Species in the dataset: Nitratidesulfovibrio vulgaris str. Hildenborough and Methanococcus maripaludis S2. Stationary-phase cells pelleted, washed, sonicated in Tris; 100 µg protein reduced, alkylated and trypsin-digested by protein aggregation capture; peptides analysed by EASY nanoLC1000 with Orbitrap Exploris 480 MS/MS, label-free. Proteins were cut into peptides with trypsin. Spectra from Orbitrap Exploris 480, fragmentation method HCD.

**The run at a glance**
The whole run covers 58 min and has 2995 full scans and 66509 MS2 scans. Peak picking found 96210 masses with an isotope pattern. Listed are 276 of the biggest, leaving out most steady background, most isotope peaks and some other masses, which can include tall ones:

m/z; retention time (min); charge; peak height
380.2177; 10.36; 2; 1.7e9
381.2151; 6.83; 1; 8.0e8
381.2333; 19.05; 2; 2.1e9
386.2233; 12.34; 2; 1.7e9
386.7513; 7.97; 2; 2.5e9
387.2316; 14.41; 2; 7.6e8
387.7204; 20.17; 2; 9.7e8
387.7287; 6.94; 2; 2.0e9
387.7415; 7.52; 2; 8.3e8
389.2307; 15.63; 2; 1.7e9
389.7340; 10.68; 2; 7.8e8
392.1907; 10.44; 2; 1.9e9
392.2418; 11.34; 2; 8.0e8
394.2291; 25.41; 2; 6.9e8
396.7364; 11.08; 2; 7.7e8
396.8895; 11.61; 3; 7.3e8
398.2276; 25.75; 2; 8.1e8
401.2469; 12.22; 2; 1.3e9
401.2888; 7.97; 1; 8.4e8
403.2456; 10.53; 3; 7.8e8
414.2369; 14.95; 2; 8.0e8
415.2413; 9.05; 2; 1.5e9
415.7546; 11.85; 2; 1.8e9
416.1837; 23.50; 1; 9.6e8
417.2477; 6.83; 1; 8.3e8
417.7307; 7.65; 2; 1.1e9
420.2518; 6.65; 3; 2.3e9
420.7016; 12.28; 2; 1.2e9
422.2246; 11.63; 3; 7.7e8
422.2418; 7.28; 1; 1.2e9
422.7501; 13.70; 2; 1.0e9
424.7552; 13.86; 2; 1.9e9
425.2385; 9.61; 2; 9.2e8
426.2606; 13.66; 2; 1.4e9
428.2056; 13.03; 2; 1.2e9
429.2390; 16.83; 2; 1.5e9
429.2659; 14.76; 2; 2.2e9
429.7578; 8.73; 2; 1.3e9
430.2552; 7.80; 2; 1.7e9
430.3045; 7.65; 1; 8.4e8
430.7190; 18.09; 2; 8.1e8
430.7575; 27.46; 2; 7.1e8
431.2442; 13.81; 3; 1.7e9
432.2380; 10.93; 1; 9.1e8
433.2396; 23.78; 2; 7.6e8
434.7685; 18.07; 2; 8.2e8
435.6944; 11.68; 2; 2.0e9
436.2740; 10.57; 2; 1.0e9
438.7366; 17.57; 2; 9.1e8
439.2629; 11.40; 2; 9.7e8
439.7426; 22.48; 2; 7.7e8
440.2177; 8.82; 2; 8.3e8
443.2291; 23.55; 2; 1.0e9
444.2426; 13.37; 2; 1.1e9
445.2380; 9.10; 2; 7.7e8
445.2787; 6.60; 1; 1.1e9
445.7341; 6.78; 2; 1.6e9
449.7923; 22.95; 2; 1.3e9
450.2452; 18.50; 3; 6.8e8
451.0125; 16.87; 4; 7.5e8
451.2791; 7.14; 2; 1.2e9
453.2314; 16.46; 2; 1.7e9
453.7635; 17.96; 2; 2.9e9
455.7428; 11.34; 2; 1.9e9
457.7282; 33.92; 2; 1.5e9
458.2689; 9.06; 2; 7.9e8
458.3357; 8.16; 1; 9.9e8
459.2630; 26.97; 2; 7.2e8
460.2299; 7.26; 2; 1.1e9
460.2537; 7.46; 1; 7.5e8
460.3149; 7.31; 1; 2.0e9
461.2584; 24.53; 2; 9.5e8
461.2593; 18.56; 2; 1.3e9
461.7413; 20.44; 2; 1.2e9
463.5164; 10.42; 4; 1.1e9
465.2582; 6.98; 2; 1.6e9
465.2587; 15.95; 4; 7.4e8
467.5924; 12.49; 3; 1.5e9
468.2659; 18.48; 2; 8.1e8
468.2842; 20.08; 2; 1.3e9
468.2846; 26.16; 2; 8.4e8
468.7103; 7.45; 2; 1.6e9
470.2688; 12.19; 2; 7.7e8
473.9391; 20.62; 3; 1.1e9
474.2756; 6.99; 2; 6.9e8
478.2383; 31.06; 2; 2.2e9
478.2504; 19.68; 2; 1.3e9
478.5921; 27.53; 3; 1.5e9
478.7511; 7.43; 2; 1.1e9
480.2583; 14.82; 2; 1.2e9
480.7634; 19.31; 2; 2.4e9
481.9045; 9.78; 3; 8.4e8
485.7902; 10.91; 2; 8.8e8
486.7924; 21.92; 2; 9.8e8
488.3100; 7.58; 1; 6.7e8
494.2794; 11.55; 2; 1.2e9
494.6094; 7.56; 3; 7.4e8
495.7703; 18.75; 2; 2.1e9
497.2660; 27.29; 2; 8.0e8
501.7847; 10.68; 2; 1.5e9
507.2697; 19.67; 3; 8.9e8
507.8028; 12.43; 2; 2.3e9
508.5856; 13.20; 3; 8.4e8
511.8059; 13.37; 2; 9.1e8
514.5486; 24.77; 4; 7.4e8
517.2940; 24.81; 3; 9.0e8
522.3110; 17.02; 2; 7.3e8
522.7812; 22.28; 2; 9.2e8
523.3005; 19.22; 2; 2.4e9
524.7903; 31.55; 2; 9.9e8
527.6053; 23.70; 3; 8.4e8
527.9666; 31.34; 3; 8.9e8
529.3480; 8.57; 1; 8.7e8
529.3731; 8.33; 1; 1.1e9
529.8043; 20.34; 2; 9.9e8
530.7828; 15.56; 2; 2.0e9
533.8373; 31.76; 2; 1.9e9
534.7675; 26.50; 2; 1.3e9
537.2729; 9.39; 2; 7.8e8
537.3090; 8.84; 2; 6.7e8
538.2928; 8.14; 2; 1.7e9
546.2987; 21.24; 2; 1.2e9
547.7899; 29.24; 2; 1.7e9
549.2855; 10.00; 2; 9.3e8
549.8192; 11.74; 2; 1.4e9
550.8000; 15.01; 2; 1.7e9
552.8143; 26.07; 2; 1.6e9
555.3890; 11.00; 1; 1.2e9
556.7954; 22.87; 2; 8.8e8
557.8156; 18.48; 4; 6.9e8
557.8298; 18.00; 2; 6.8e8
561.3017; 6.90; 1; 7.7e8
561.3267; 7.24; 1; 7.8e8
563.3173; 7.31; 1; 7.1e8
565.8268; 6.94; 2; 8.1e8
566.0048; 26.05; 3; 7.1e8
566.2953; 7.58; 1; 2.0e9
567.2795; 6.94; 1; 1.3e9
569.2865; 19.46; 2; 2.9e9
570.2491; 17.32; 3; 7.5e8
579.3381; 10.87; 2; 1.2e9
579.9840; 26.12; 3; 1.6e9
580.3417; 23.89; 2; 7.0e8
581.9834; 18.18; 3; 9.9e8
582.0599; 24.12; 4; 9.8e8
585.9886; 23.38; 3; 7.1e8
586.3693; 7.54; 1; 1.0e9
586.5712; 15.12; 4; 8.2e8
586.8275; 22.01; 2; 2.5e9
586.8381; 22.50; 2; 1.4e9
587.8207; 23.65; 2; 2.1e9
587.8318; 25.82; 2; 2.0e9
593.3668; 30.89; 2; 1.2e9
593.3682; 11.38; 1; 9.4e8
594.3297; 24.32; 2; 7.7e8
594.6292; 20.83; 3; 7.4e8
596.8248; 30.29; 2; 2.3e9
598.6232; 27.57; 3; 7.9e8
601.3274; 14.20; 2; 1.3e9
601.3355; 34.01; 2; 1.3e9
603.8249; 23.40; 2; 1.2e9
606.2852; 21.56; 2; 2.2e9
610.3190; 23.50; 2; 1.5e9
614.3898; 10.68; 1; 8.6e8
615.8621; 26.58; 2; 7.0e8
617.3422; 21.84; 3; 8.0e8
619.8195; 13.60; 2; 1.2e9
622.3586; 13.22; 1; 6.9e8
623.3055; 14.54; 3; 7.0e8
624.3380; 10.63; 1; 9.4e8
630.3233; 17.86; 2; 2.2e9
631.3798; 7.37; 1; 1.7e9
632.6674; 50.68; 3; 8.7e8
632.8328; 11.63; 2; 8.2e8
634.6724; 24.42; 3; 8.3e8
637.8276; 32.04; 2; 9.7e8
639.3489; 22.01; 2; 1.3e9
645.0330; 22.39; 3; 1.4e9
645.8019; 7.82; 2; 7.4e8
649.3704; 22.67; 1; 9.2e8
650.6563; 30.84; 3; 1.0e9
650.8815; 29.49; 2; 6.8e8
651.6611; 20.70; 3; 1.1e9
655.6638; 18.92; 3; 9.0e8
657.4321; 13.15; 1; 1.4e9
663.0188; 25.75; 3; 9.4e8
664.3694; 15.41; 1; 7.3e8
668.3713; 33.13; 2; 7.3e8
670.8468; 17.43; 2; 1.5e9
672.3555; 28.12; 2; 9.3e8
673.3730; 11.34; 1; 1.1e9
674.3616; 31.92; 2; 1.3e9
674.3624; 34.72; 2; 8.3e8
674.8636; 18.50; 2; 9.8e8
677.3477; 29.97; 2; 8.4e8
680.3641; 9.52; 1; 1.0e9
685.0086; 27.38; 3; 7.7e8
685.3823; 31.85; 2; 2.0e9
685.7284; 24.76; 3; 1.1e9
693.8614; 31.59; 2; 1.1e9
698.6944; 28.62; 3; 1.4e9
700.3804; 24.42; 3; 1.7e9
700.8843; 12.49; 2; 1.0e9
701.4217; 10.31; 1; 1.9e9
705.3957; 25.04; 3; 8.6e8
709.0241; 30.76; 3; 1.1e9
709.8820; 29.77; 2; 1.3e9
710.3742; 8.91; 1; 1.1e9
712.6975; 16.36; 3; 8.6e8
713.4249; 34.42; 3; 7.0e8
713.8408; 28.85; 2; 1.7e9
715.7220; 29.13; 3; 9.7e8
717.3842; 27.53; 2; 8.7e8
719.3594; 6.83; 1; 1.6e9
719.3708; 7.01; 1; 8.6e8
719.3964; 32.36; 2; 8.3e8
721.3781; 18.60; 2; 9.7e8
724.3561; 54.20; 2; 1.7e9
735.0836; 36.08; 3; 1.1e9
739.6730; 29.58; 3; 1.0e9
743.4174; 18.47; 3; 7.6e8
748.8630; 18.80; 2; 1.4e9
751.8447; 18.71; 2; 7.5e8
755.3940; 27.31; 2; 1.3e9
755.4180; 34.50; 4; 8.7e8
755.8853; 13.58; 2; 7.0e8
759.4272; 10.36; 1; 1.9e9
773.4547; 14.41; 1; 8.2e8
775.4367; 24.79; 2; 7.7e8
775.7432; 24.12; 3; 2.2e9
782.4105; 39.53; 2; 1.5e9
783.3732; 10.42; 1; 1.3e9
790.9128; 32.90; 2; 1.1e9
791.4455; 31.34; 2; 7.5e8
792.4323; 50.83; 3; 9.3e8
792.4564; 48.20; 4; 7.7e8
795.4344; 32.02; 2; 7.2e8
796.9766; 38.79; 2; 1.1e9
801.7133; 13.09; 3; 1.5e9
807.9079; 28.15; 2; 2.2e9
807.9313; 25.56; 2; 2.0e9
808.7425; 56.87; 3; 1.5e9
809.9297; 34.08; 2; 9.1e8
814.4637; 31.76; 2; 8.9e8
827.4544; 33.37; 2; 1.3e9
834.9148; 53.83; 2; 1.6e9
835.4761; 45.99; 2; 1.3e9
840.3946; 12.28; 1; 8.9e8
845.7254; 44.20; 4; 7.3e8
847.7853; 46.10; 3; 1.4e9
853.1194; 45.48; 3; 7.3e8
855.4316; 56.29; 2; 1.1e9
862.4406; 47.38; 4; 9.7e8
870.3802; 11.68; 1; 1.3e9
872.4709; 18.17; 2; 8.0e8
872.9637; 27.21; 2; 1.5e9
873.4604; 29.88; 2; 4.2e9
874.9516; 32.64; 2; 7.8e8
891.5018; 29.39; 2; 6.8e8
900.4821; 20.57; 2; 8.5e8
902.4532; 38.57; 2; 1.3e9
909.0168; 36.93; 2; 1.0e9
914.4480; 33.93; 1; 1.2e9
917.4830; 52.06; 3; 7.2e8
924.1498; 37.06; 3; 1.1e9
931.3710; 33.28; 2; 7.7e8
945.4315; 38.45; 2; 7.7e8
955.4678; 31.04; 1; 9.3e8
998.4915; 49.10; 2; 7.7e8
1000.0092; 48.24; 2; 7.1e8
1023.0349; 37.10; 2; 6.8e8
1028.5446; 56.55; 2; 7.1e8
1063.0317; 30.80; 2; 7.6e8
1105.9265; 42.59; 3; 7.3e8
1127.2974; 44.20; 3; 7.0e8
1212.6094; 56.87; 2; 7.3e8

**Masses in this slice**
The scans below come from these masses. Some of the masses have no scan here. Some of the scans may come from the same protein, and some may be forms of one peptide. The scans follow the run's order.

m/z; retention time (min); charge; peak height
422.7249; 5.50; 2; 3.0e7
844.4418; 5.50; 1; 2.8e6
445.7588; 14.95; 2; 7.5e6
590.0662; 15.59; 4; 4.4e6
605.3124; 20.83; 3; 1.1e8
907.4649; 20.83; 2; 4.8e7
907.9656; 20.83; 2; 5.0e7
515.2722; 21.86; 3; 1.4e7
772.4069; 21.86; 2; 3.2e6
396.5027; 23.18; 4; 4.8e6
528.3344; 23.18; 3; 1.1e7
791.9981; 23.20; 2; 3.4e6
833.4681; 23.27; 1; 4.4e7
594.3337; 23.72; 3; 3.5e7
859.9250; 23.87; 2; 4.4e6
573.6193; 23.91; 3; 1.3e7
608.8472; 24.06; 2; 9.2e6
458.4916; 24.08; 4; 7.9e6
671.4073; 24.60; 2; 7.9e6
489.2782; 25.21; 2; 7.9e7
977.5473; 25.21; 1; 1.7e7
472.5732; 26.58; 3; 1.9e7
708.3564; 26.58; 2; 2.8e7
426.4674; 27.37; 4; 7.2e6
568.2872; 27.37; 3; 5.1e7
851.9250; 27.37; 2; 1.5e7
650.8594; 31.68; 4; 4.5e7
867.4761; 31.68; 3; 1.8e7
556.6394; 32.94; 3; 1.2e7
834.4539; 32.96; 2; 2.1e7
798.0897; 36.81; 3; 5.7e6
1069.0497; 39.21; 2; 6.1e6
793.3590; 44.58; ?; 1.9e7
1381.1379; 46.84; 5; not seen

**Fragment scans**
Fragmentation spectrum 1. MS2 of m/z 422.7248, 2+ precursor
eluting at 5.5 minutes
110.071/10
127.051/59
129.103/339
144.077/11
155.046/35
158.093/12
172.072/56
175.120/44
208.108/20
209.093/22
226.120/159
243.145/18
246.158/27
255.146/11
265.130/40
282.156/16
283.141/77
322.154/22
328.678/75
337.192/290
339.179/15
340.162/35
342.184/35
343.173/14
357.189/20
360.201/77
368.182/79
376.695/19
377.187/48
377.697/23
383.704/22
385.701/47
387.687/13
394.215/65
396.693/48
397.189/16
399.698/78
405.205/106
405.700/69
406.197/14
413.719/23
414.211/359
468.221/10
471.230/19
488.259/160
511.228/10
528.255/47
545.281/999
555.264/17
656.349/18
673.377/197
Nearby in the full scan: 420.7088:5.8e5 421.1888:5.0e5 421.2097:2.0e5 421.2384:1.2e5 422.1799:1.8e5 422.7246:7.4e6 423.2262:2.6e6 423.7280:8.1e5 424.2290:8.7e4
Interpretation: GNKGQNAR, probability 0.99
Assigned peaks: 144.077: a2, 155.046: b2-NH3, 158.093: y1-NH3, 172.072: b2, 175.120: y1, 243.145: internal NK, 246.158: y2, 282.156: b3-H2O, 283.141: b3-NH3, 328.678: y6-NH3^2+, 337.192: y6^2+, 339.179: b4-H2O, 340.162: b4-NH3, 343.173: y3-NH3, 357.189: b4, 360.201: y3, 385.701: y7-NH3^2+, 394.215: y7^2+, 413.719: precursor-H2O^2+, 414.211: precursor-NH3^2+, 468.221: b5-NH3, 471.230: y4-NH3, 488.259: y4, 528.255: y5-NH3, 545.281: y5, 656.349: y6-NH3, 673.377: y6

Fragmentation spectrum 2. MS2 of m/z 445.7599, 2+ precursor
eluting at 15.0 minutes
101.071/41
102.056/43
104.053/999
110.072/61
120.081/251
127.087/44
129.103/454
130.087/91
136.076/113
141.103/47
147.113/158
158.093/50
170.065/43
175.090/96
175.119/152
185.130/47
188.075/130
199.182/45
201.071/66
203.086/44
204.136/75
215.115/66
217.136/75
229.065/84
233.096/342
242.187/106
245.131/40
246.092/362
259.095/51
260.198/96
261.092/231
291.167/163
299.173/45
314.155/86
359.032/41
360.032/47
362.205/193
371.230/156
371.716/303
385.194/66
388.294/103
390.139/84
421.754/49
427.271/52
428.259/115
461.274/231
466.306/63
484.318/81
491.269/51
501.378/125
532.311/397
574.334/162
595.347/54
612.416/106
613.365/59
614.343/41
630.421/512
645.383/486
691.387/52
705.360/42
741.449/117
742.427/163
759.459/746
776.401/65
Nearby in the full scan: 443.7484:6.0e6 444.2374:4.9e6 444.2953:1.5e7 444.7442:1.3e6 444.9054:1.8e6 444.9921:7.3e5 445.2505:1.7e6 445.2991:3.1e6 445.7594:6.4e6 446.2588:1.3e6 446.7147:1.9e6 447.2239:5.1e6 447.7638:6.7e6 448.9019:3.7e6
Interpretation: MEELKLK, probability 0.99
Assigned peaks: 102.056: imm. E, 104.053: imm. M, 129.103: y1-H2O, 130.087: y1-NH3, 147.113: y1, 233.096: a2, 242.187: y2-H2O, 259.095: internal EE, 260.198: y2, 261.092: b2, 371.230: y6-H2O^2+, 388.294: y3, 390.139: b3, 484.318: internal ELKL, 501.378: y4, 612.416: y5-H2O, 630.421: y5, 741.449: y6-H2O, 759.459: y6
Probably co-isolated: MNIAVASGK, 2+, precursor 445.74. Ions: 204.136: y2, 246.092: b2, 291.167: y3, 362.205: y4, 461.274: y5, 532.311: y6

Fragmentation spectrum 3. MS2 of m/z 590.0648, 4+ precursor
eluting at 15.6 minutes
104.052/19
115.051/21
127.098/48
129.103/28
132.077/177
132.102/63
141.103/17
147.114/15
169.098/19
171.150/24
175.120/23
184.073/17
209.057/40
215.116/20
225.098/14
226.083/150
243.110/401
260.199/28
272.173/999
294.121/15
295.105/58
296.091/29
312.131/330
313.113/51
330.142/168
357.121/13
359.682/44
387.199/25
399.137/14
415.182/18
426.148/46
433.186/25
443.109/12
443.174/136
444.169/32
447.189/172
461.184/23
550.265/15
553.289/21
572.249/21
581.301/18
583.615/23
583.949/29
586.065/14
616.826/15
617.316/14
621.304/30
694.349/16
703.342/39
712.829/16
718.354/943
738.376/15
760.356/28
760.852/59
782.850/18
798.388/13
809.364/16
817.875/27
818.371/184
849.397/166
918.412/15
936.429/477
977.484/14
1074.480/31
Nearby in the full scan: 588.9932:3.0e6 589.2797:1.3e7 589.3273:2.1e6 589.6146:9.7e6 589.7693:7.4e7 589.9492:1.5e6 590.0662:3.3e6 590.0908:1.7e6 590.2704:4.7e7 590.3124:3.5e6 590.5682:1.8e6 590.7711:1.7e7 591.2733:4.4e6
Interpretation: unidentified
A peptide near this m/z would explain some peaks: NQSMPAYDPR, 2+, precursor 589.77. Ions: 175.120: y1, 243.110: b2, 272.173: y2, 330.142: b3, 387.199: y3, 461.184: b4, 550.265: y4, 718.354: y6, 849.397: y7, 936.429: y8

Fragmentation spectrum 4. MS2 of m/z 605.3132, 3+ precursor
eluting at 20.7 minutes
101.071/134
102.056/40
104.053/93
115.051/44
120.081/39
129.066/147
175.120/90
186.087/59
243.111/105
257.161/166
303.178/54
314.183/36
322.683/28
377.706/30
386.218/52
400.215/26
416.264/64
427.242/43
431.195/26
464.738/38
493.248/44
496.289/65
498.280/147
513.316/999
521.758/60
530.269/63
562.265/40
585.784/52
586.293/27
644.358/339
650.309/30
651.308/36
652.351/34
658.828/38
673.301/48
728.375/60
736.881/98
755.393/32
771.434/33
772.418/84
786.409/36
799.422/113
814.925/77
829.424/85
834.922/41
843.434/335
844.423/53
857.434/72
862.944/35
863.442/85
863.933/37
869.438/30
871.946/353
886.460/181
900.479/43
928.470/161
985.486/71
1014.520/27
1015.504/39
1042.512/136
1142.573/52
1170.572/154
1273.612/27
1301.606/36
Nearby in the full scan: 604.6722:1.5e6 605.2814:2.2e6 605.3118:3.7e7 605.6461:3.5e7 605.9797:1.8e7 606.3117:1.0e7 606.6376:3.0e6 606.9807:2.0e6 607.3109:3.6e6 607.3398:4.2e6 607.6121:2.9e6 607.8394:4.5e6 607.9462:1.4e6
Interpretation: AGGGVRPGFEGGQMPLQR, probability 0.99
Assigned peaks: 101.071: a2, 102.056: imm. E, 104.053: imm. M, 115.051: internal GG, 120.081: imm. F, 129.066: b2, 175.120: y1, 186.087: b3, 243.111: b4, 257.161: y4^2+, 303.178: y2, 322.683: y5^2+, 400.215: b9^2+, 416.264: y3, 431.195: internal PGFE, 464.738: b10^2+, 493.248: b11^2+, 496.289: y4-NH3, 498.280: b6, 513.316: y4, 521.758: b12^2+, 585.784: b13^2+, 644.358: y5, 650.309: y12-NH3^2+, 651.308: b14^2+, 652.351: b8, 658.828: y12^2+, 736.881: y13^2+, 755.393: y6-NH3, 771.434: a9, 772.418: y6, 786.409: y14^2+, 799.422: b9, 814.925: y15^2+, 834.922: y16-NH3^2+, 843.434: y16^2+, 862.944: y17-H2O^2+, 869.438: y8-NH3, 871.946: y17^2+, 886.460: y8, 928.470: b10, 985.486: b11, 1014.520: a12, 1015.504: y9, 1042.512: b12, 1142.573: a13, 1170.572: b13, 1273.612: a14, 1301.606: b14

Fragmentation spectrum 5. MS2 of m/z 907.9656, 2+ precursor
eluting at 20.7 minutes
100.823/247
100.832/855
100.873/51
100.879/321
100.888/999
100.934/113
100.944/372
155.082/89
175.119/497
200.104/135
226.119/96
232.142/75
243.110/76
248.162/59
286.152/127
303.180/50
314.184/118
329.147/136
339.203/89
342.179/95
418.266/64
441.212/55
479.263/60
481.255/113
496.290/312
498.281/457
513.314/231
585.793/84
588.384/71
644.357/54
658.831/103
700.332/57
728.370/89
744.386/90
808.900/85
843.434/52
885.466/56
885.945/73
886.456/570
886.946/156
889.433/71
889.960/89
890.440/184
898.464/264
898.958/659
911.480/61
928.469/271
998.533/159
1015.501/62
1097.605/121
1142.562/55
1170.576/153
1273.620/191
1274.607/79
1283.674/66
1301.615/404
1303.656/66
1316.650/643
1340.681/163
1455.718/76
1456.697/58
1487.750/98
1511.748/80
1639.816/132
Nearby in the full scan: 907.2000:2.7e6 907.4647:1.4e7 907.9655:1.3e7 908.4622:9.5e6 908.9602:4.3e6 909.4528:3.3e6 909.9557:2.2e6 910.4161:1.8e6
Interpretation: AGGGVRPGFEGGQMPLQR isolated at M+1, probability 0.99
Assigned peaks: 155.082: internal PG, 175.119: y1, 243.110: b4, 286.152: y2-NH3, 303.180: y2, 314.184: a5, 339.203: internal PLQ, 342.179: b5, 481.255: b6-NH3, 496.290: y4-NH3, 498.281: b6, 513.314: y4, 585.793: b13^2+, 644.357: y5, 658.831: y12^2+, 728.370: y13-NH3^2+, 843.434: y16^2+, 886.456: y8, 898.464: precursor-H2O^2+, 898.958: precursor-NH3^2+, 928.469: b10, 1015.501: y9, 1170.576: b13, 1273.620: a14, 1301.615: b14, 1316.650: y12, 1455.718: y13-NH3, 1511.748: b16, 1639.816: b17

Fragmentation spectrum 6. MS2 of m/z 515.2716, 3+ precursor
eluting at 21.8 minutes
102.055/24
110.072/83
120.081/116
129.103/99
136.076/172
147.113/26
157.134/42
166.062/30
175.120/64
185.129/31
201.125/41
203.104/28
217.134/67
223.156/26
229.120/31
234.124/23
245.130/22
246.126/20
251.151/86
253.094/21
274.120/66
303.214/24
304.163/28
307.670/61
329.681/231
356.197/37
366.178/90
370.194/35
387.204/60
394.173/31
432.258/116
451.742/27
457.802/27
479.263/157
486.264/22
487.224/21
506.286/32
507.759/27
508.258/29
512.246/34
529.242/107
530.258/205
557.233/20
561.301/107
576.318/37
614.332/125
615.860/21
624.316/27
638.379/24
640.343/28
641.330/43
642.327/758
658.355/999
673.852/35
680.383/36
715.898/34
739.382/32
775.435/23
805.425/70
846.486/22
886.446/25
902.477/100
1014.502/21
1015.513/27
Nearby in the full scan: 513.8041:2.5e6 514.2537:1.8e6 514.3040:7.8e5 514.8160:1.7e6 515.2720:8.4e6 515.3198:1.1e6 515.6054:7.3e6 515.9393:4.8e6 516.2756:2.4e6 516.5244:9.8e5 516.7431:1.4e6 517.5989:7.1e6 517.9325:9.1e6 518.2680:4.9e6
Interpretation: LHDLYPFPEERK, probability 0.99
Assigned peaks: 102.055: imm. E, 110.072: imm. H, 120.081: imm. F, 129.103: y1-H2O, 136.076: imm. Y, 147.113: y1, 201.125: internal DL-CO, 217.134: internal PF-CO, 223.156: a2, 229.120: internal DL, 245.130: internal PF, 251.151: b2, 253.094: internal HD, 303.214: y2, 329.681: y5^2+, 366.178: b3, 370.194: b6^2+, 432.258: y3, 451.742: y7^2+, 479.263: b4, 512.246: internal PEER, 529.242: internal HDLY, 561.301: y4, 614.332: a5, 624.316: b5-H2O, 640.343: y5-H2O, 641.330: y5-NH3, 642.327: b5, 658.355: y5, 739.382: b6, 805.425: y6, 886.446: b7, 902.477: y7

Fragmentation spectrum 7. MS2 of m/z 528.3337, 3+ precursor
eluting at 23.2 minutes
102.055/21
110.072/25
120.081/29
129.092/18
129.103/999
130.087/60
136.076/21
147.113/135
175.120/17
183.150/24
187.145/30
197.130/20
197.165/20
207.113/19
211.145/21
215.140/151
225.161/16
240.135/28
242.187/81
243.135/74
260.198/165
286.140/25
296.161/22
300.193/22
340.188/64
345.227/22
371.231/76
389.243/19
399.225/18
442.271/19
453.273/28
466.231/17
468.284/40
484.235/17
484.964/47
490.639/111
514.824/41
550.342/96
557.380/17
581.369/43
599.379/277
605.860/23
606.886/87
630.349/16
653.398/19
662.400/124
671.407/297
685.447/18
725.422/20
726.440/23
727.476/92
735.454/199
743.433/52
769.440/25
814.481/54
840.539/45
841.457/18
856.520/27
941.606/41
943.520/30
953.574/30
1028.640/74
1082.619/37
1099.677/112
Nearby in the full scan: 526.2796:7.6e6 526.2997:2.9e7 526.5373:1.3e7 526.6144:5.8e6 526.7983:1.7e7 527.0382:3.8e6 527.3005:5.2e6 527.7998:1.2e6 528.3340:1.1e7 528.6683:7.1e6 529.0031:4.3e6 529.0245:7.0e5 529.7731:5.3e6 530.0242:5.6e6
Interpretation: IKEIASTLKPLEIK, probability 0.99
Assigned peaks: 102.055: imm. E, 129.103: y1-H2O, 130.087: y1-NH3, 147.113: y1, 183.150: internal PL-CO, 187.145: internal TL-CO, 197.130: internal TL-H2O, 211.145: internal PL, 215.140: internal TL, 225.161: b2-NH3, 242.187: b2, 243.135: internal EI, 260.198: y2, 300.193: y5^2+, 340.188: internal PLE, 371.231: b3, 389.243: y3, 442.271: internal KEIA, 453.273: internal PLEI, 468.284: internal KPLE, 490.639: y13^3+, 514.824: y9^2+, 550.342: y10^2+, 581.369: y5-H2O, 599.379: y5, 606.886: y11^2+, 653.398: b12-H2O^2+, 662.400: b12^2+, 671.407: y12^2+, 725.422: b7-H2O, 727.476: y6, 735.454: y13^2+, 743.433: b7, 856.520: b8, 941.606: y8, 1028.640: y9, 1099.677: y10

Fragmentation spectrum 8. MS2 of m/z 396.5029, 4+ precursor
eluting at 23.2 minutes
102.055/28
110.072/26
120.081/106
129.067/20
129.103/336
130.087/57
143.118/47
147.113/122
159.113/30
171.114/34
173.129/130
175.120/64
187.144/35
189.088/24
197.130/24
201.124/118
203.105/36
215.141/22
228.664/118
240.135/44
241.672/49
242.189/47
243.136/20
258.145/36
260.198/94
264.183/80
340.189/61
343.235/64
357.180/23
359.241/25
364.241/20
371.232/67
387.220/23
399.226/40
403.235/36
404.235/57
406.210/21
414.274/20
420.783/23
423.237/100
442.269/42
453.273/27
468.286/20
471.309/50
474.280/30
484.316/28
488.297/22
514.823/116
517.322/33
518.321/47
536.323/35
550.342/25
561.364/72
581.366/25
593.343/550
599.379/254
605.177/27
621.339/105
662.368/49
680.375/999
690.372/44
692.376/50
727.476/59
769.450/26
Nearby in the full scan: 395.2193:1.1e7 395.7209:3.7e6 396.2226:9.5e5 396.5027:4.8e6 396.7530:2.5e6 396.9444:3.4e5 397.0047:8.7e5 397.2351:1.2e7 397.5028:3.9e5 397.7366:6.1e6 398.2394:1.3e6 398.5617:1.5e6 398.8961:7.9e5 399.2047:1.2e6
Same neutral mass as scan 7, in a different charge state and at about the same time. Shared peaks include that scan's b2, b3, y1, y2, y5, y6, y9^2+ and y10^2+.
Interpretation: IKEIASTLKPLEIK, probability 0.99
Assigned peaks: 102.055: imm. E, 129.103: y1-H2O, 130.087: y1-NH3, 147.113: y1, 242.189: b2, 260.198: y2, 340.189: internal PLE, 343.235: a3, 364.241: y6^2+, 371.232: b3, 420.783: y7^2+, 442.269: internal KEIA, 453.273: internal PLEI, 468.286: internal KPLE, 471.309: y8^2+, 484.316: b4, 514.823: y9^2+, 550.342: y10^2+, 581.366: y5-H2O, 599.379: y5, 727.476: y6
Probably co-isolated: ISGLFTR, 2+, precursor 397.23. Ions: 175.120: y1, 201.124: b2, 258.145: b3, 423.237: y3, 536.323: y4, 593.343: y5, 680.375: y6

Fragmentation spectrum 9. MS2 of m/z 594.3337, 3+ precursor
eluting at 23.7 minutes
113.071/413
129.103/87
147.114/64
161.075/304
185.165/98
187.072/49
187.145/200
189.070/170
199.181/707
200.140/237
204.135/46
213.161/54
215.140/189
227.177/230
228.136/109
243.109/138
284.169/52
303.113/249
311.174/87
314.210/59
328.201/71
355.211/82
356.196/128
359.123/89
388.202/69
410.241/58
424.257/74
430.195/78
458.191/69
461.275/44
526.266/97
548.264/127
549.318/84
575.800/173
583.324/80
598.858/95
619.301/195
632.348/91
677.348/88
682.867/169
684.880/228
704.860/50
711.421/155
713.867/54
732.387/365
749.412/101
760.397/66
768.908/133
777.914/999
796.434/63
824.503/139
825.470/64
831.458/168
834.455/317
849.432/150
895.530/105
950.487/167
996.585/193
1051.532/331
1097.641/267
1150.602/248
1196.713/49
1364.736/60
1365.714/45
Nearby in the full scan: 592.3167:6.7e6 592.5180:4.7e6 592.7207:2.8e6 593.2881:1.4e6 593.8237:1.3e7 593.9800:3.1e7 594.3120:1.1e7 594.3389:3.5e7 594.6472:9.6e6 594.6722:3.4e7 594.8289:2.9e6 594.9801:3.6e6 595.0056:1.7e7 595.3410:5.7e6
Interpretation: ILGEGDVTTAIKVEAHK, probability 0.99
Assigned peaks: 129.103: y1-H2O, 147.114: y1, 187.072: internal GE, 199.181: a2, 227.177: b2, 284.169: y2, 355.211: y3, 359.123: internal GEGD, 549.318: y10^2+, 583.324: y5, 598.858: y11^2+, 684.880: y13^2+, 711.421: y6, 749.412: b15^2+, 768.908: y15-H2O^2+, 777.914: y15^2+, 824.503: y7, 834.455: y16^2+, 895.530: y8, 996.585: y9, 1097.641: y10, 1196.713: y11
Probably co-isolated: GANLVIAGGMGAR, 2+, precursor 593.82. Ions: 243.109: b3, 356.196: b4, 548.264: y6, 619.301: y7, 732.387: y8, 831.458: y9

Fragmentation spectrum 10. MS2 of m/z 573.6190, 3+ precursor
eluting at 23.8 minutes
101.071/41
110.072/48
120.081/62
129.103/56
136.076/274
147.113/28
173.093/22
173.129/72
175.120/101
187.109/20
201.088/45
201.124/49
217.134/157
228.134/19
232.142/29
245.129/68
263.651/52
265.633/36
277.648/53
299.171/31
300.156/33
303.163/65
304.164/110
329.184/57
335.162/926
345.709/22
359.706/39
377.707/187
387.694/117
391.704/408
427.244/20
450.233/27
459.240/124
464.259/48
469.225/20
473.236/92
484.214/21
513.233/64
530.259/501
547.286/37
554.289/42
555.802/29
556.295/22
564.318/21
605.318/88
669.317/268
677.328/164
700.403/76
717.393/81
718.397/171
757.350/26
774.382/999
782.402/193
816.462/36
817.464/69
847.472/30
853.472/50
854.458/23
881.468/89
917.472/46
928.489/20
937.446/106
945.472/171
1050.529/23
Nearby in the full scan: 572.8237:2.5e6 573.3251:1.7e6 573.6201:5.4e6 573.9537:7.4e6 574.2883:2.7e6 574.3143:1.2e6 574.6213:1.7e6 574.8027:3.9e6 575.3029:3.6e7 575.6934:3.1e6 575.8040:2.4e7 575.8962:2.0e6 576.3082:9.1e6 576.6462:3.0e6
Interpretation: M[+15.9949]RLHDLYPFPEER, probability 0.99
Assigned peaks: 110.072: imm. H, 120.081: imm. F, 136.076: imm. Y, 175.120: y1, 217.134: internal PF-CO, 245.129: internal PF, 265.633: y4^2+, 277.648: b4^2+, 304.164: y2, 335.162: b5^2+, 387.694: y6^2+, 391.704: b6^2+, 469.225: y7^2+, 473.236: b7^2+, 513.233: y4-NH3, 530.259: y4, 554.289: b4, 605.318: b5-CH4SO, 669.317: b5, 677.328: y5, 718.397: b6-CH4SO, 757.350: y6-NH3, 774.382: y6, 782.402: b6, 881.468: b7-CH4SO, 917.472: a7, 937.446: y7, 945.472: b7, 1050.529: y8

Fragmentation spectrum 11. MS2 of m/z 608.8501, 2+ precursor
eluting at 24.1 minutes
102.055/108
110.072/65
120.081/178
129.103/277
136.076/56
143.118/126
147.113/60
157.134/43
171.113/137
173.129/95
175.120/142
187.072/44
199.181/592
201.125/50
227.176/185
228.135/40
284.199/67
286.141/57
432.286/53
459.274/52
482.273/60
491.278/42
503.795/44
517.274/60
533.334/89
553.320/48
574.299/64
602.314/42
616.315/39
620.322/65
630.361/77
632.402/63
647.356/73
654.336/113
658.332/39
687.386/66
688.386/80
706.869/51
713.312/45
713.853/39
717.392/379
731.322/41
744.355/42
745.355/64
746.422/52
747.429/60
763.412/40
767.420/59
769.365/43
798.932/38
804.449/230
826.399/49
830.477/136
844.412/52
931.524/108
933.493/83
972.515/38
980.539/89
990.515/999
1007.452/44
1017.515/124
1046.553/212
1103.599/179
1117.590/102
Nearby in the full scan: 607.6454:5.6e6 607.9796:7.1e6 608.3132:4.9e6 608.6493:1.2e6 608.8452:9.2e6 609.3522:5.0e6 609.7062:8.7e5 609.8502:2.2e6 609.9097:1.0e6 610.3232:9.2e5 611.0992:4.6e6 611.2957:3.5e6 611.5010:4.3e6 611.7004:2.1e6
Compared with scan 9, this peptide measures about 564.29 Da lighter. Shared peaks include that scan's b2 and y1. Moved by the same mass: scan 9's y9 to 432.286 (y4 here).
Interpretation: ILGEGDVTTAIK, probability 0.99
Assigned peaks: 102.055: imm. E, 129.103: y1-H2O, 147.113: y1, 199.181: a2, 227.176: b2, 284.199: b3, 432.286: y4, 533.334: y5, 632.402: y6, 747.429: y7, 804.449: y8, 933.493: y9, 990.515: y10, 1103.599: y11

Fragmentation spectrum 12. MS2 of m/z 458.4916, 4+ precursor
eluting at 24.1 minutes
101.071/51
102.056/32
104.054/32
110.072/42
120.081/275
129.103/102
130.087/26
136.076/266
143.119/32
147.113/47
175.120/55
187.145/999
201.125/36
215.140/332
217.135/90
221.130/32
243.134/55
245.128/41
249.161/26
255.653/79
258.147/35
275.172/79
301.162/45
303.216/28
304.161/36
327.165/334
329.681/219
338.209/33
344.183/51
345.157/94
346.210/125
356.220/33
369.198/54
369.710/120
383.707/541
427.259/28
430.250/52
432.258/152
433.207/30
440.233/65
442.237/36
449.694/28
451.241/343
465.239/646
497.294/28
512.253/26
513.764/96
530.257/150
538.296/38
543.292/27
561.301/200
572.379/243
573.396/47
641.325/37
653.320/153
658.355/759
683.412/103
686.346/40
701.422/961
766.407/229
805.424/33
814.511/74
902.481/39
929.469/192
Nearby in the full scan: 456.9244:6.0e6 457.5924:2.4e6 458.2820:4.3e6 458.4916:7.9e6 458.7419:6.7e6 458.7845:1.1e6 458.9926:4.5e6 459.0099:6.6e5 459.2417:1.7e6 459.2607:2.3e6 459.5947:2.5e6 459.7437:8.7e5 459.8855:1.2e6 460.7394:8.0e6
Against scan 6, this peptide measures about 287.14 Da heavier. Recurring here: scan 6's y1, y2, y3, y4, y5, y5^2+, y6 and y7. Shifted by that mass, divided by the ion's charge: scan 6's b2 to 538.296 (b4 here), b3 to 653.320 (b5 here), b4 to 766.407 (b6 here), b5 to 929.469 (b7 here), b6^2+ to 513.764 (b8^2+ here).
Interpretation: MRLHDLYPFPEERK, probability 0.99
Assigned peaks: 102.056: imm. E, 104.054: imm. M, 110.072: imm. H, 120.081: imm. F, 129.103: y1-H2O, 130.087: y1-NH3, 136.076: imm. Y, 147.113: y1, 217.135: internal PF-CO, 245.128: internal PF, 303.216: y2, 327.165: b5^2+, 329.681: y5^2+, 383.707: b6^2+, 432.258: y3, 465.239: b7^2+, 513.764: b8^2+, 538.296: b4, 543.292: y4-H2O, 561.301: y4, 641.325: y5-NH3, 653.320: b5, 658.355: y5, 766.407: b6, 805.424: y6, 902.481: y7, 929.469: b7

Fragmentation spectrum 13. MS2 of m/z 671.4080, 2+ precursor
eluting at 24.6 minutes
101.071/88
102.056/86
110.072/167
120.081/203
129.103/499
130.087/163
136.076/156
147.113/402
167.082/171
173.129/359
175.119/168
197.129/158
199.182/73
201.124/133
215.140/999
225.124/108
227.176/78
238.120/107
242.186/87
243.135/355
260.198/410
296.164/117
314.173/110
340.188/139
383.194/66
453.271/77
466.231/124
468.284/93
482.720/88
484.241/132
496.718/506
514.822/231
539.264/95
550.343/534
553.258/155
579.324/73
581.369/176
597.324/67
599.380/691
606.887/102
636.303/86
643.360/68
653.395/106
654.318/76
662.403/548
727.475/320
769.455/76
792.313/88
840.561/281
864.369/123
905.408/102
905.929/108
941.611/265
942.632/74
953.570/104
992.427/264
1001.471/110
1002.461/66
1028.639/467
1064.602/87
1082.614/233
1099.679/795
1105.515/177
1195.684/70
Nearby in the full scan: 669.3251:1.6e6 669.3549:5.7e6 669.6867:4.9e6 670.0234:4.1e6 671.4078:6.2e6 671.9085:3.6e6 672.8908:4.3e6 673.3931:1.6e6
Compared with scan 7, this peptide measures about 241.18 Da lighter. The peaks in common include that scan's y5, y6, y8, y9, y9^2+, y10, y10^2+ and y11^2+.
Interpretation: EIASTLKPLEIK, probability 0.99
Assigned peaks: 102.056: a1, 129.103: y1-H2O, 130.087: y1-NH3, 147.113: y1, 215.140: a2, 225.124: b2-H2O, 242.186: y2-H2O, 243.135: b2, 260.198: y2, 296.164: b3-H2O, 314.173: b3, 340.188: internal PLE, 383.194: b4-H2O, 453.271: internal PLEI, 468.284: b9-H2O^2+, 484.241: b5-H2O, 514.822: y9^2+, 550.343: y10^2+, 581.369: y5-H2O, 597.324: b6-H2O, 599.380: y5, 606.887: y11^2+, 662.403: precursor-H2O^2+, 727.475: y6, 840.561: y7, 941.611: y8, 953.570: b9, 1028.639: y9, 1064.602: b10-H2O, 1082.614: b10, 1099.679: y10

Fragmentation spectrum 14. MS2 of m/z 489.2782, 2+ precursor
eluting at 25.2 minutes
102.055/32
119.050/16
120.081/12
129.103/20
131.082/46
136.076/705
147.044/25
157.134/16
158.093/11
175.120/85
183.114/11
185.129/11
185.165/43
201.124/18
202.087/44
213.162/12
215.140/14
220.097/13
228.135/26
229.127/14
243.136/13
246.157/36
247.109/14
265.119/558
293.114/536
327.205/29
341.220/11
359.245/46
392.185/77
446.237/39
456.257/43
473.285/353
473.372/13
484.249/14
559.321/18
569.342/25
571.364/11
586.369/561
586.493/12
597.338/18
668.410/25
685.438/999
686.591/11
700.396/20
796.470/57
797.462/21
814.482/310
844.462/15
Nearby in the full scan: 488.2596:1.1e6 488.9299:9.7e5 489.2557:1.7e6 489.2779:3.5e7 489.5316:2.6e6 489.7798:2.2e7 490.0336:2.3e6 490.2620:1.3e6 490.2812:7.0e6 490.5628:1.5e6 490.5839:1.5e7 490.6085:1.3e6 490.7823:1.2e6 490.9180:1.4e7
Interpretation: YEVINLAR, probability 0.99
Assigned peaks: 102.055: imm. E, 136.076: imm. Y, 157.134: internal LA-CO, 158.093: y1-NH3, 175.120: y1, 185.129: internal LA, 185.165: internal VI-CO, 213.162: internal VI, 228.135: internal IN, 229.127: y2-NH3, 246.157: y2, 265.119: a2, 293.114: b2, 327.205: internal VIN, 341.220: internal INL, 359.245: y3, 392.185: b3, 456.257: y4-NH3, 473.285: y4, 569.342: y5-NH3, 586.369: y5, 668.410: y6-NH3, 685.438: y6, 796.470: y7-H2O, 797.462: y7-NH3, 814.482: y7

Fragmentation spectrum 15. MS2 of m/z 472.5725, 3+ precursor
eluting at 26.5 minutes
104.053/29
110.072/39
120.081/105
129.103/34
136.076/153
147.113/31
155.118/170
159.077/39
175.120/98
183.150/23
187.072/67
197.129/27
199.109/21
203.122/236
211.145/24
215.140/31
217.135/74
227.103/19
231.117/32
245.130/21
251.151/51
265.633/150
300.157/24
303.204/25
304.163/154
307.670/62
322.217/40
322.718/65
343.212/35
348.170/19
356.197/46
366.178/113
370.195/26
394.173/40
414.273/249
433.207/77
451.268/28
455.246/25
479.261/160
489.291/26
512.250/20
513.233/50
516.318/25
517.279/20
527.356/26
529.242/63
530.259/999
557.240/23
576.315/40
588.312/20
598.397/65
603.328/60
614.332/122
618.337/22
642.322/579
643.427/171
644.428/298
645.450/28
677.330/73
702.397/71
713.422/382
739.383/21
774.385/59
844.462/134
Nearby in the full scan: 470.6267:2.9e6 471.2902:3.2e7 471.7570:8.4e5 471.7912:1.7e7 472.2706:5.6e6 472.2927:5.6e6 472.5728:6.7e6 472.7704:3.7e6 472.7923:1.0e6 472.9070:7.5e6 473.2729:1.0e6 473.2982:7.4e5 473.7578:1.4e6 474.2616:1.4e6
Against scan 6, the neutral mass is about 128.10 Da lighter. The peaks in common include that scan's b2, b3, b4, b5, b6 and b6^2+. Moved by the same mass, divided by the ion's charge: scan 6's y2 to 175.120 (y1 here), y3 to 304.163 (y2 here), y4 to 433.207 (y3 here), y5 to 530.259 (y4 here), y5^2+ to 265.633 (y4^2+ here).
Interpretation: LHDLYPFPEER, probability 0.99
Assigned peaks: 110.072: imm. H, 120.081: imm. F, 136.076: imm. Y, 175.120: y1, 199.109: internal PE-CO, 217.135: internal PF-CO, 227.103: internal PE, 245.130: internal PF, 251.151: b2, 265.633: y4^2+, 304.163: y2, 348.170: b3-H2O, 366.178: b3, 370.195: b6^2+, 433.207: y3, 451.268: a4, 479.261: b4, 512.250: y4-H2O, 513.233: y4-NH3, 529.242: internal HDLY, 530.259: y4, 614.332: a5, 642.322: b5, 677.330: y5, 739.383: b6, 774.385: y6
Probably co-isolated: VMDALPGLK, 2+, precursor 472.27. Ions: 147.113: y1, 231.117: b2, 414.273: y4, 527.356: y5, 598.397: y6, 713.422: y7, 844.462: y8

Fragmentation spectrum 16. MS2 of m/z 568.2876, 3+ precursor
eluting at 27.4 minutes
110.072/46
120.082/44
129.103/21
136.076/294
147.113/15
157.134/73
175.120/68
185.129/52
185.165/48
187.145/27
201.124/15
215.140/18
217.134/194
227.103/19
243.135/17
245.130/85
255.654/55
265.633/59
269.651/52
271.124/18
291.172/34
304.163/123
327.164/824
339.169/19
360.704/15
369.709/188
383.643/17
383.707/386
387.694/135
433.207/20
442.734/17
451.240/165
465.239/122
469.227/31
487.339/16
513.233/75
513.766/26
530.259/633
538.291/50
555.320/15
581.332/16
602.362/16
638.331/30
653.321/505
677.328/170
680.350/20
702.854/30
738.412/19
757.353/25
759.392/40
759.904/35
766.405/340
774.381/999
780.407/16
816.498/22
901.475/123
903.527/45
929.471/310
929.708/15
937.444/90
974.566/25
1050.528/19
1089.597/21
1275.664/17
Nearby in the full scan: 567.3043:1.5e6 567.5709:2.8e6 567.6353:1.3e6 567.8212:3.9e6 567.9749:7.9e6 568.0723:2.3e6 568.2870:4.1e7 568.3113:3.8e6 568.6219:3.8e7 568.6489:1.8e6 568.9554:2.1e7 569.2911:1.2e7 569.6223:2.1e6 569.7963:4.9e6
Against scan 10, this peptide measures about 15.99 Da lighter. Recurring here: that scan's y4, y4^2+, y5, y6, y6^2+, y7, y7^2+ and y8. Shifted by that mass, divided by the ion's charge: scan 10's b4 to 538.291, b4^2+ to 269.651, b5 to 653.321, b5^2+ to 327.164, b6 to 766.405.
Interpretation: MRLHDLYPFPEER, probability 0.99
Assigned peaks: 110.072: imm. H, 120.082: imm. F, 136.076: imm. Y, 175.120: y1, 201.124: b3^2+, 217.134: internal PF-CO, 227.103: internal PE, 245.130: internal PF, 265.633: y4^2+, 269.651: b4^2+, 271.124: b2-NH3, 304.163: y2, 327.164: b5^2+, 339.169: y5^2+, 383.707: b6^2+, 387.694: y6^2+, 433.207: y3, 465.239: b7^2+, 469.227: y7^2+, 513.233: y4-NH3, 513.766: b8^2+, 530.259: y4, 538.291: b4, 653.321: b5, 677.328: y5, 738.412: a6, 757.353: y6-NH3, 766.405: b6, 774.381: y6, 901.475: a7, 929.471: b7, 937.444: y7, 1050.528: y8

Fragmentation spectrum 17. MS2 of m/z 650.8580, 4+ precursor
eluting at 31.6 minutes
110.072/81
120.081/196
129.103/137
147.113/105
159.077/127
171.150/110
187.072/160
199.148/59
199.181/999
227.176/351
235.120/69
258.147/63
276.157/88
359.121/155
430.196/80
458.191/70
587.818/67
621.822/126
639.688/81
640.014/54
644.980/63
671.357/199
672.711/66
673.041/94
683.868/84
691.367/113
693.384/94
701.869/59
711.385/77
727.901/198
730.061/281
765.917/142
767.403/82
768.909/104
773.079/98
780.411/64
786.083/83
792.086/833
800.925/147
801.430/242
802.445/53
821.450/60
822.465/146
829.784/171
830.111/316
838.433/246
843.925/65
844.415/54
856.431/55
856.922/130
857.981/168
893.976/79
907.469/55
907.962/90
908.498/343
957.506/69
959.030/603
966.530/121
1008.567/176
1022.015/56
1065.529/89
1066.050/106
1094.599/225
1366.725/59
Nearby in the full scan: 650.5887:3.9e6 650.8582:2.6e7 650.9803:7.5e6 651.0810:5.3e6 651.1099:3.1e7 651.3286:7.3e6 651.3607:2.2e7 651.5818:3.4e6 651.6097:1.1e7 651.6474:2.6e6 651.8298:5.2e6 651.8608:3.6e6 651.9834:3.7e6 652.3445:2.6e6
Compared with scan 9, the neutral mass is about 819.42 Da heavier. The peaks in common include that scan's b2 and y1. Moved by the same mass, divided by the ion's charge: that scan's y10^2+ to 959.030 (y18^2+ here), y11^2+ to 1008.567 (y19^2+ here), y13^2+ to 1094.599 (y21^2+ here).
Interpretation: ILGEGDVTTAIKVEAHKFSASAVEK, probability 0.99
Assigned peaks: 110.072: imm. H, 120.081: imm. F, 129.103: y1-H2O, 147.113: y1, 159.077: internal SA, 187.072: internal GE, 199.181: a2, 227.176: b2, 258.147: y2-H2O, 276.157: y2, 359.121: internal GEGD, 587.818: y11^2+, 639.688: y18^3+, 672.711: y19^3+, 673.041: y19^3+ iso1, 691.367: y7, 701.869: y13^2+, 730.061: y21^3+, 765.917: y14^2+, 767.403: b8-H2O, 773.079: y22^3+, 792.086: y23^3+, 822.465: y15^2+, 829.784: y24^3+, 830.111: y24^3+ iso1, 838.433: y8, 857.981: y16^2+, 908.498: y17^2+, 957.506: b10, 959.030: y18^2+, 966.530: y9, 1008.567: y19^2+, 1094.599: y21^2+

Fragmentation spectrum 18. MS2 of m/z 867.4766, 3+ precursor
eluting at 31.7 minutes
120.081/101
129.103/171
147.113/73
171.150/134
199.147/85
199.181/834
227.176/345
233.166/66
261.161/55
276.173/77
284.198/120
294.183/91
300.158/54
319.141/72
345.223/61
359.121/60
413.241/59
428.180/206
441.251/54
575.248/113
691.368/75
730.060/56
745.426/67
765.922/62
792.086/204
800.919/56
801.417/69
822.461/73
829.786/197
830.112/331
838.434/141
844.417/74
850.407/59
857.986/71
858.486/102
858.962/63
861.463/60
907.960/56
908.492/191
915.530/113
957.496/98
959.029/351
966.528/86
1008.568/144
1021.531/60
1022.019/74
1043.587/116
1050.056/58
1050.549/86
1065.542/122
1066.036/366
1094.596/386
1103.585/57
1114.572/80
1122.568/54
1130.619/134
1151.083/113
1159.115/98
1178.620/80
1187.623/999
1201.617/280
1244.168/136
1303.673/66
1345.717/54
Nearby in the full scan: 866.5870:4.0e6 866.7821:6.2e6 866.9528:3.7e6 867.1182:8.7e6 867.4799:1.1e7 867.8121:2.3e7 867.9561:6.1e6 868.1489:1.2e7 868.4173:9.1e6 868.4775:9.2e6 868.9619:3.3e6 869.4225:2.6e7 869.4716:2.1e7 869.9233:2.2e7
Same neutral mass as scan 17, in a different charge state and at about the same time. Shared peaks include that scan's y14^2+, y15^2+, y16^2+, y17^2+, y18^2+, y19^2+, y21^2+ and y23^3+.
Interpretation: ILGEGDVTTAIKVEAHKFSASAVEK, probability 0.99
Assigned peaks: 120.081: imm. F, 129.103: y1-H2O, 147.113: y1, 199.181: a2, 227.176: b2, 276.173: internal KF, 284.198: b3, 300.158: internal LGE, 359.121: internal GEGD, 413.241: b4, 691.368: y7, 765.922: y14^2+, 792.086: y23^3+, 822.461: y15^2+, 838.434: y8, 857.986: y16^2+, 858.486: y16^2+ iso1, 861.463: precursor-H2O^3+, 908.492: y17^2+, 957.496: b10, 959.029: y18^2+, 966.528: y9, 1008.568: y19^2+, 1094.596: y21^2+, 1103.585: y10, 1159.115: y22^2+, 1178.620: y23-H2O^2+, 1187.623: y23^2+, 1244.168: y24^2+, 1303.673: y12
Probably co-isolated: LFEGSASGAGLTVEGALR, 2+, precursor 867.95. Ions: 261.161: b2, 745.426: y7, 915.530: y9, 1043.587: y11, 1130.619: y12, 1345.717: y15

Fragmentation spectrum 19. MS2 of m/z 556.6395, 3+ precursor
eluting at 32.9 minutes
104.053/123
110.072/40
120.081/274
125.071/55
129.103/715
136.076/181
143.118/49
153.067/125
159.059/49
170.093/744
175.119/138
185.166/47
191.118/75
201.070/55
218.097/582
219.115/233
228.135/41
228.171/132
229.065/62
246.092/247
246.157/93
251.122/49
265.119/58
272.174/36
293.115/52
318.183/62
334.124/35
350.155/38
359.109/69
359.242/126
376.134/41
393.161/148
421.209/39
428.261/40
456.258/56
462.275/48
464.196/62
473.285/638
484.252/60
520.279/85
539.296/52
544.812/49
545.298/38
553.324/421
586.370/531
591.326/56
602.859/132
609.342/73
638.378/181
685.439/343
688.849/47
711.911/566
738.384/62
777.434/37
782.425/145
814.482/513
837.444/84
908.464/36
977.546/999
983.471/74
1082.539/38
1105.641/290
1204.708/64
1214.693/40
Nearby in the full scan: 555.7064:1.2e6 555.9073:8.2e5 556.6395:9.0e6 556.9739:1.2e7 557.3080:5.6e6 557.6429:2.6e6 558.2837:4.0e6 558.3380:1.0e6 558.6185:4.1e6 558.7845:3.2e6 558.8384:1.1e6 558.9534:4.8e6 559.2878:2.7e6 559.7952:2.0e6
Against scan 14, this peptide measures about 690.35 Da heavier. Shared peaks include that scan's y1, y2, y3, y4, y5, y6 and y7. Shifted by that mass: scan 14's b2 to 983.471 (b8 here), b3 to 1082.539 (b9 here).
Interpretation: NMFAVKYEVINLAR, probability 0.99
Assigned peaks: 104.053: imm. M, 120.081: imm. F, 136.076: imm. Y, 175.119: y1, 191.118: internal FA-CO, 218.097: a2, 219.115: internal FA, 228.135: internal IN, 228.171: internal VK, 229.065: b2-NH3, 246.092: b2, 246.157: y2, 265.119: internal YE-CO, 293.115: internal YE, 318.183: internal FAV, 350.155: internal MFA, 359.242: y3, 376.134: b3-NH3, 393.161: b3, 421.209: internal KYE, 456.258: y4-NH3, 462.275: internal AVKY, 464.196: b4, 473.285: y4, 520.279: internal VKYE, 544.812: y9-NH3^2+, 553.324: y9^2+, 586.370: y5, 602.859: y10^2+, 638.378: y11^2+, 685.439: y6, 711.911: y12^2+, 777.434: y13^2+, 814.482: y7, 977.546: y8, 983.471: b8, 1082.539: b9, 1105.641: y9, 1204.708: y10

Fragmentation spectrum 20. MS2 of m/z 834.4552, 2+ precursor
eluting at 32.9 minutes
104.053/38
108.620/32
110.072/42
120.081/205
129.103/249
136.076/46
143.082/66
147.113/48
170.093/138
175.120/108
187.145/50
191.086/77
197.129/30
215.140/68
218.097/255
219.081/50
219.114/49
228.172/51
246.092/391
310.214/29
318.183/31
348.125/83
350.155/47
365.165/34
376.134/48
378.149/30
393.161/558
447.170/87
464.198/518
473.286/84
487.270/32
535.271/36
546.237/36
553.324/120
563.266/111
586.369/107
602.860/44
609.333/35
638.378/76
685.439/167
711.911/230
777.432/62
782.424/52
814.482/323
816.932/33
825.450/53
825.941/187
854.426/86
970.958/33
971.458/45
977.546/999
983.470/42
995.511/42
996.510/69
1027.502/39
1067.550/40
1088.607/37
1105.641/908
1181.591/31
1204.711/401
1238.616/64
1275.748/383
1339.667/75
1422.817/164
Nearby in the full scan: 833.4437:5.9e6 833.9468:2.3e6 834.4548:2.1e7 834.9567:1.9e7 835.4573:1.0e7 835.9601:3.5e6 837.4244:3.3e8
The same neutral mass as scan 19, at another charge and at about the same time. Recurring here: that scan's y8, y9, y9^2+, y10, y10^2+, y11^2+, y12^2+ and y13^2+.
Interpretation: NMFAVKYEVINLAR, probability 0.99
Assigned peaks: 104.053: imm. M, 120.081: imm. F, 136.076: imm. Y, 175.120: y1, 218.097: a2, 219.114: internal FA, 228.172: internal VK, 246.092: b2, 318.183: internal FAV, 350.155: internal MFA, 365.165: a3, 376.134: b3-NH3, 393.161: b3, 447.170: b4-NH3, 464.198: b4, 473.286: y4, 535.271: a5, 546.237: b5-NH3, 553.324: y9^2+, 563.266: b5, 586.369: y5, 602.860: y10^2+, 638.378: y11^2+, 685.439: y6, 711.911: y12^2+, 777.432: y13^2+, 814.482: y7, 825.450: precursor-H2O^2+, 825.941: precursor-NH3^2+, 854.426: b7, 977.546: y8, 983.470: b8, 1088.607: y9-NH3, 1105.641: y9, 1204.711: y10, 1275.748: y11, 1422.817: y12

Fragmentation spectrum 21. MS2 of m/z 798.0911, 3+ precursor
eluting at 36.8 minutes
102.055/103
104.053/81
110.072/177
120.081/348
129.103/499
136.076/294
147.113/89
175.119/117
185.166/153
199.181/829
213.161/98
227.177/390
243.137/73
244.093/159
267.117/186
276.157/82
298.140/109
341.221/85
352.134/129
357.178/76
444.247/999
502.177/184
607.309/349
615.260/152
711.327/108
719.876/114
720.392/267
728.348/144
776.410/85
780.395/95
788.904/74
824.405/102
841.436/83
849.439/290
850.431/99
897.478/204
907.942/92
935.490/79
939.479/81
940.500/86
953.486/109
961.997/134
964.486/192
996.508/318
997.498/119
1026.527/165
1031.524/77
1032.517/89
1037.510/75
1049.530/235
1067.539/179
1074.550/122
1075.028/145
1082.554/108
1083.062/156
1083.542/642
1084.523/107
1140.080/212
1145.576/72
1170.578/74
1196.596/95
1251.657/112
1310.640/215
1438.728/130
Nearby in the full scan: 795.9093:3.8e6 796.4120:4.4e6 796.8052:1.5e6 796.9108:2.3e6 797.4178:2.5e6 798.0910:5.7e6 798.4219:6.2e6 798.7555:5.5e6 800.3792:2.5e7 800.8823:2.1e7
Interpretation: ILNEEEILKNEAFELYPAEK, probability 0.90
Assigned peaks: 102.055: imm. E, 120.081: imm. F, 129.103: y1-H2O, 136.076: imm. Y, 147.113: y1, 199.181: a2, 227.177: b2, 243.137: internal EI, 244.093: internal NE, 276.157: y2, 298.140: internal PAE, 341.221: b3, 357.178: internal LNE, 444.247: y4, 502.177: internal NEEE, 607.309: y5, 711.327: b6-NH3, 719.876: y12^2+, 720.392: y6, 728.348: b6, 776.410: y13^2+, 824.405: b7-NH3, 841.436: b7, 849.439: y7, 897.478: y15^2+, 953.486: y16-NH3^2+, 961.997: y16^2+, 996.508: y8, 1026.527: y17^2+, 1049.530: y9-H2O, 1067.539: y9, 1075.028: y18-NH3^2+, 1083.542: y18^2+, 1140.080: y19^2+, 1196.596: y10, 1310.640: y11, 1438.728: y12

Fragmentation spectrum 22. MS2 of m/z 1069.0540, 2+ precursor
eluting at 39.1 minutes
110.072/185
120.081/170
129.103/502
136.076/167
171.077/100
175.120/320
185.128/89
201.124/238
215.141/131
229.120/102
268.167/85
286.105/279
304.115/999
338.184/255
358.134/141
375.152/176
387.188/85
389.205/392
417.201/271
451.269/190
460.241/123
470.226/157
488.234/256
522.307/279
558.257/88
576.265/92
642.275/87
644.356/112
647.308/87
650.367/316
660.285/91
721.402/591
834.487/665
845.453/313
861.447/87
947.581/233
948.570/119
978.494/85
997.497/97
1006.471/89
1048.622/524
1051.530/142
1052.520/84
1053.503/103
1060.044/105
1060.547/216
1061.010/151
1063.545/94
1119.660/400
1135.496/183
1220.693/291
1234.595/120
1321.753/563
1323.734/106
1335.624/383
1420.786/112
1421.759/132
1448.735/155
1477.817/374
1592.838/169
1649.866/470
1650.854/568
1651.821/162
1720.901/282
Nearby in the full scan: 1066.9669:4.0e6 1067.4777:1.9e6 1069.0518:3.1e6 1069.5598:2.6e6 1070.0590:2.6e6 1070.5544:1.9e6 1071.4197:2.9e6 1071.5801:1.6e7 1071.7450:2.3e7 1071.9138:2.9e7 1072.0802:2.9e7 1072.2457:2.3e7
Interpretation: not identified

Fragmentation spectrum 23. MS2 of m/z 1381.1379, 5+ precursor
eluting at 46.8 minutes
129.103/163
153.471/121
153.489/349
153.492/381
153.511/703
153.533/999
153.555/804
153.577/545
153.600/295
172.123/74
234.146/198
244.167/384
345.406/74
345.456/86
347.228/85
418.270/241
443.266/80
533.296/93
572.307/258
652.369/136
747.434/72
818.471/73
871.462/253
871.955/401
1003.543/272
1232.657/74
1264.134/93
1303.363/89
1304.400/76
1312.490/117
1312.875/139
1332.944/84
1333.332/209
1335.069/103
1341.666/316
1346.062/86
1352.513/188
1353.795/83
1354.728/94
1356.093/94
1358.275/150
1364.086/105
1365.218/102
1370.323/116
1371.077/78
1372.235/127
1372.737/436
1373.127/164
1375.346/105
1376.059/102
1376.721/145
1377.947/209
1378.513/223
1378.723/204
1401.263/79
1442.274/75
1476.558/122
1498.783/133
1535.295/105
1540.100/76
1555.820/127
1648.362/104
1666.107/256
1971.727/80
Interpretation: unidentified

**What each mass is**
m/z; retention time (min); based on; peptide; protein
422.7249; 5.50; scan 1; GNKGQNAR; rplO
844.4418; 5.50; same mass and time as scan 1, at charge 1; GNKGQNAR; rplO
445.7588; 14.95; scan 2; MEELKLK; Heavy-metal transport ATPase related protein (Q6LY29)
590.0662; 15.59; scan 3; unassigned; -
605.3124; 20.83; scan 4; AGGGVRPGFEGGQMPLQR; rplO
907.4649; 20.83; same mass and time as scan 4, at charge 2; AGGGVRPGFEGGQMPLQR; rplO
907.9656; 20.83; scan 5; AGGGVRPGFEGGQMPLQR isolated at M+1; rplO
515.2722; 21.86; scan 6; LHDLYPFPEERK; rplO
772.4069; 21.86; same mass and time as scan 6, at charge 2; LHDLYPFPEERK; rplO
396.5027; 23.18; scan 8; IKEIASTLKPLEIK; Conserved archaeal protein (Q6M0K0)
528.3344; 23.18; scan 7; IKEIASTLKPLEIK; Conserved archaeal protein (Q6M0K0)
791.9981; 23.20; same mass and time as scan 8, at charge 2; IKEIASTLKPLEIK; Conserved archaeal protein (Q6M0K0)
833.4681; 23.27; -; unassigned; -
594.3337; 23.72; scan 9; ILGEGDVTTAIKVEAHK; rplO
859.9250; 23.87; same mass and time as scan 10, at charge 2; M[+15.9949]RLHDLYPFPEER; rplO
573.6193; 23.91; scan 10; M[+15.9949]RLHDLYPFPEER; rplO
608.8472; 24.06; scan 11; ILGEGDVTTAIK; rplO
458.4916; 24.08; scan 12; MRLHDLYPFPEERK; rplO
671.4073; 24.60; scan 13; EIASTLKPLEIK; Conserved archaeal protein (Q6M0K0)
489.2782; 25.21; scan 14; YEVINLAR; rplO
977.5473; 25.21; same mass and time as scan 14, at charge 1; YEVINLAR; rplO
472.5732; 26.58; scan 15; LHDLYPFPEER; rplO
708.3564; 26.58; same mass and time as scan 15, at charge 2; LHDLYPFPEER; rplO
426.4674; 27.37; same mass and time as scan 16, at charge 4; MRLHDLYPFPEER; rplO
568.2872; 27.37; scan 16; MRLHDLYPFPEER; rplO
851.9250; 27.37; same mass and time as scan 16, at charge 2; MRLHDLYPFPEER; rplO
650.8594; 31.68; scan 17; ILGEGDVTTAIKVEAHKFSASAVEK; rplO
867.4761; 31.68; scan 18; ILGEGDVTTAIKVEAHKFSASAVEK; rplO
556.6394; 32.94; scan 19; NMFAVKYEVINLAR; rplO
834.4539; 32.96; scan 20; NMFAVKYEVINLAR; rplO
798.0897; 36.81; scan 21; ILNEEEILKNEAFELYPAEK; Heavy-metal transport ATPase related protein (Q6LY29)
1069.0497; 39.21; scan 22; unassigned; -
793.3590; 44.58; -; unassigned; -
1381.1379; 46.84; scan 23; unassigned; -

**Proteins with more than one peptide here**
- Scans 1, 4, 5, 6, 9, 10, 11, 12, 14, 15, 16, 17, 18, 19 and 20: 11 peptides of Large ribosomal subunit protein uL15 (rplO, Q72CG1, Nitratidesulfovibrio vulgaris). These scans cover residues 1-14, 34-59, 68-81 and 111-135 of its 148 residues.
- Scans 2 and 21: 2 peptides of Heavy-metal transport ATPase related protein (MMP1164, Q6LY29, Methanococcus maripaludis). These scans cover residues 5-11 and 54-73 of its 76 residues.
- Scans 7, 8 and 13: 2 peptides of Conserved archaeal protein (MMP0270, Q6M0K0, Methanococcus maripaludis). These scans cover residues 55-68 of its 219 residues.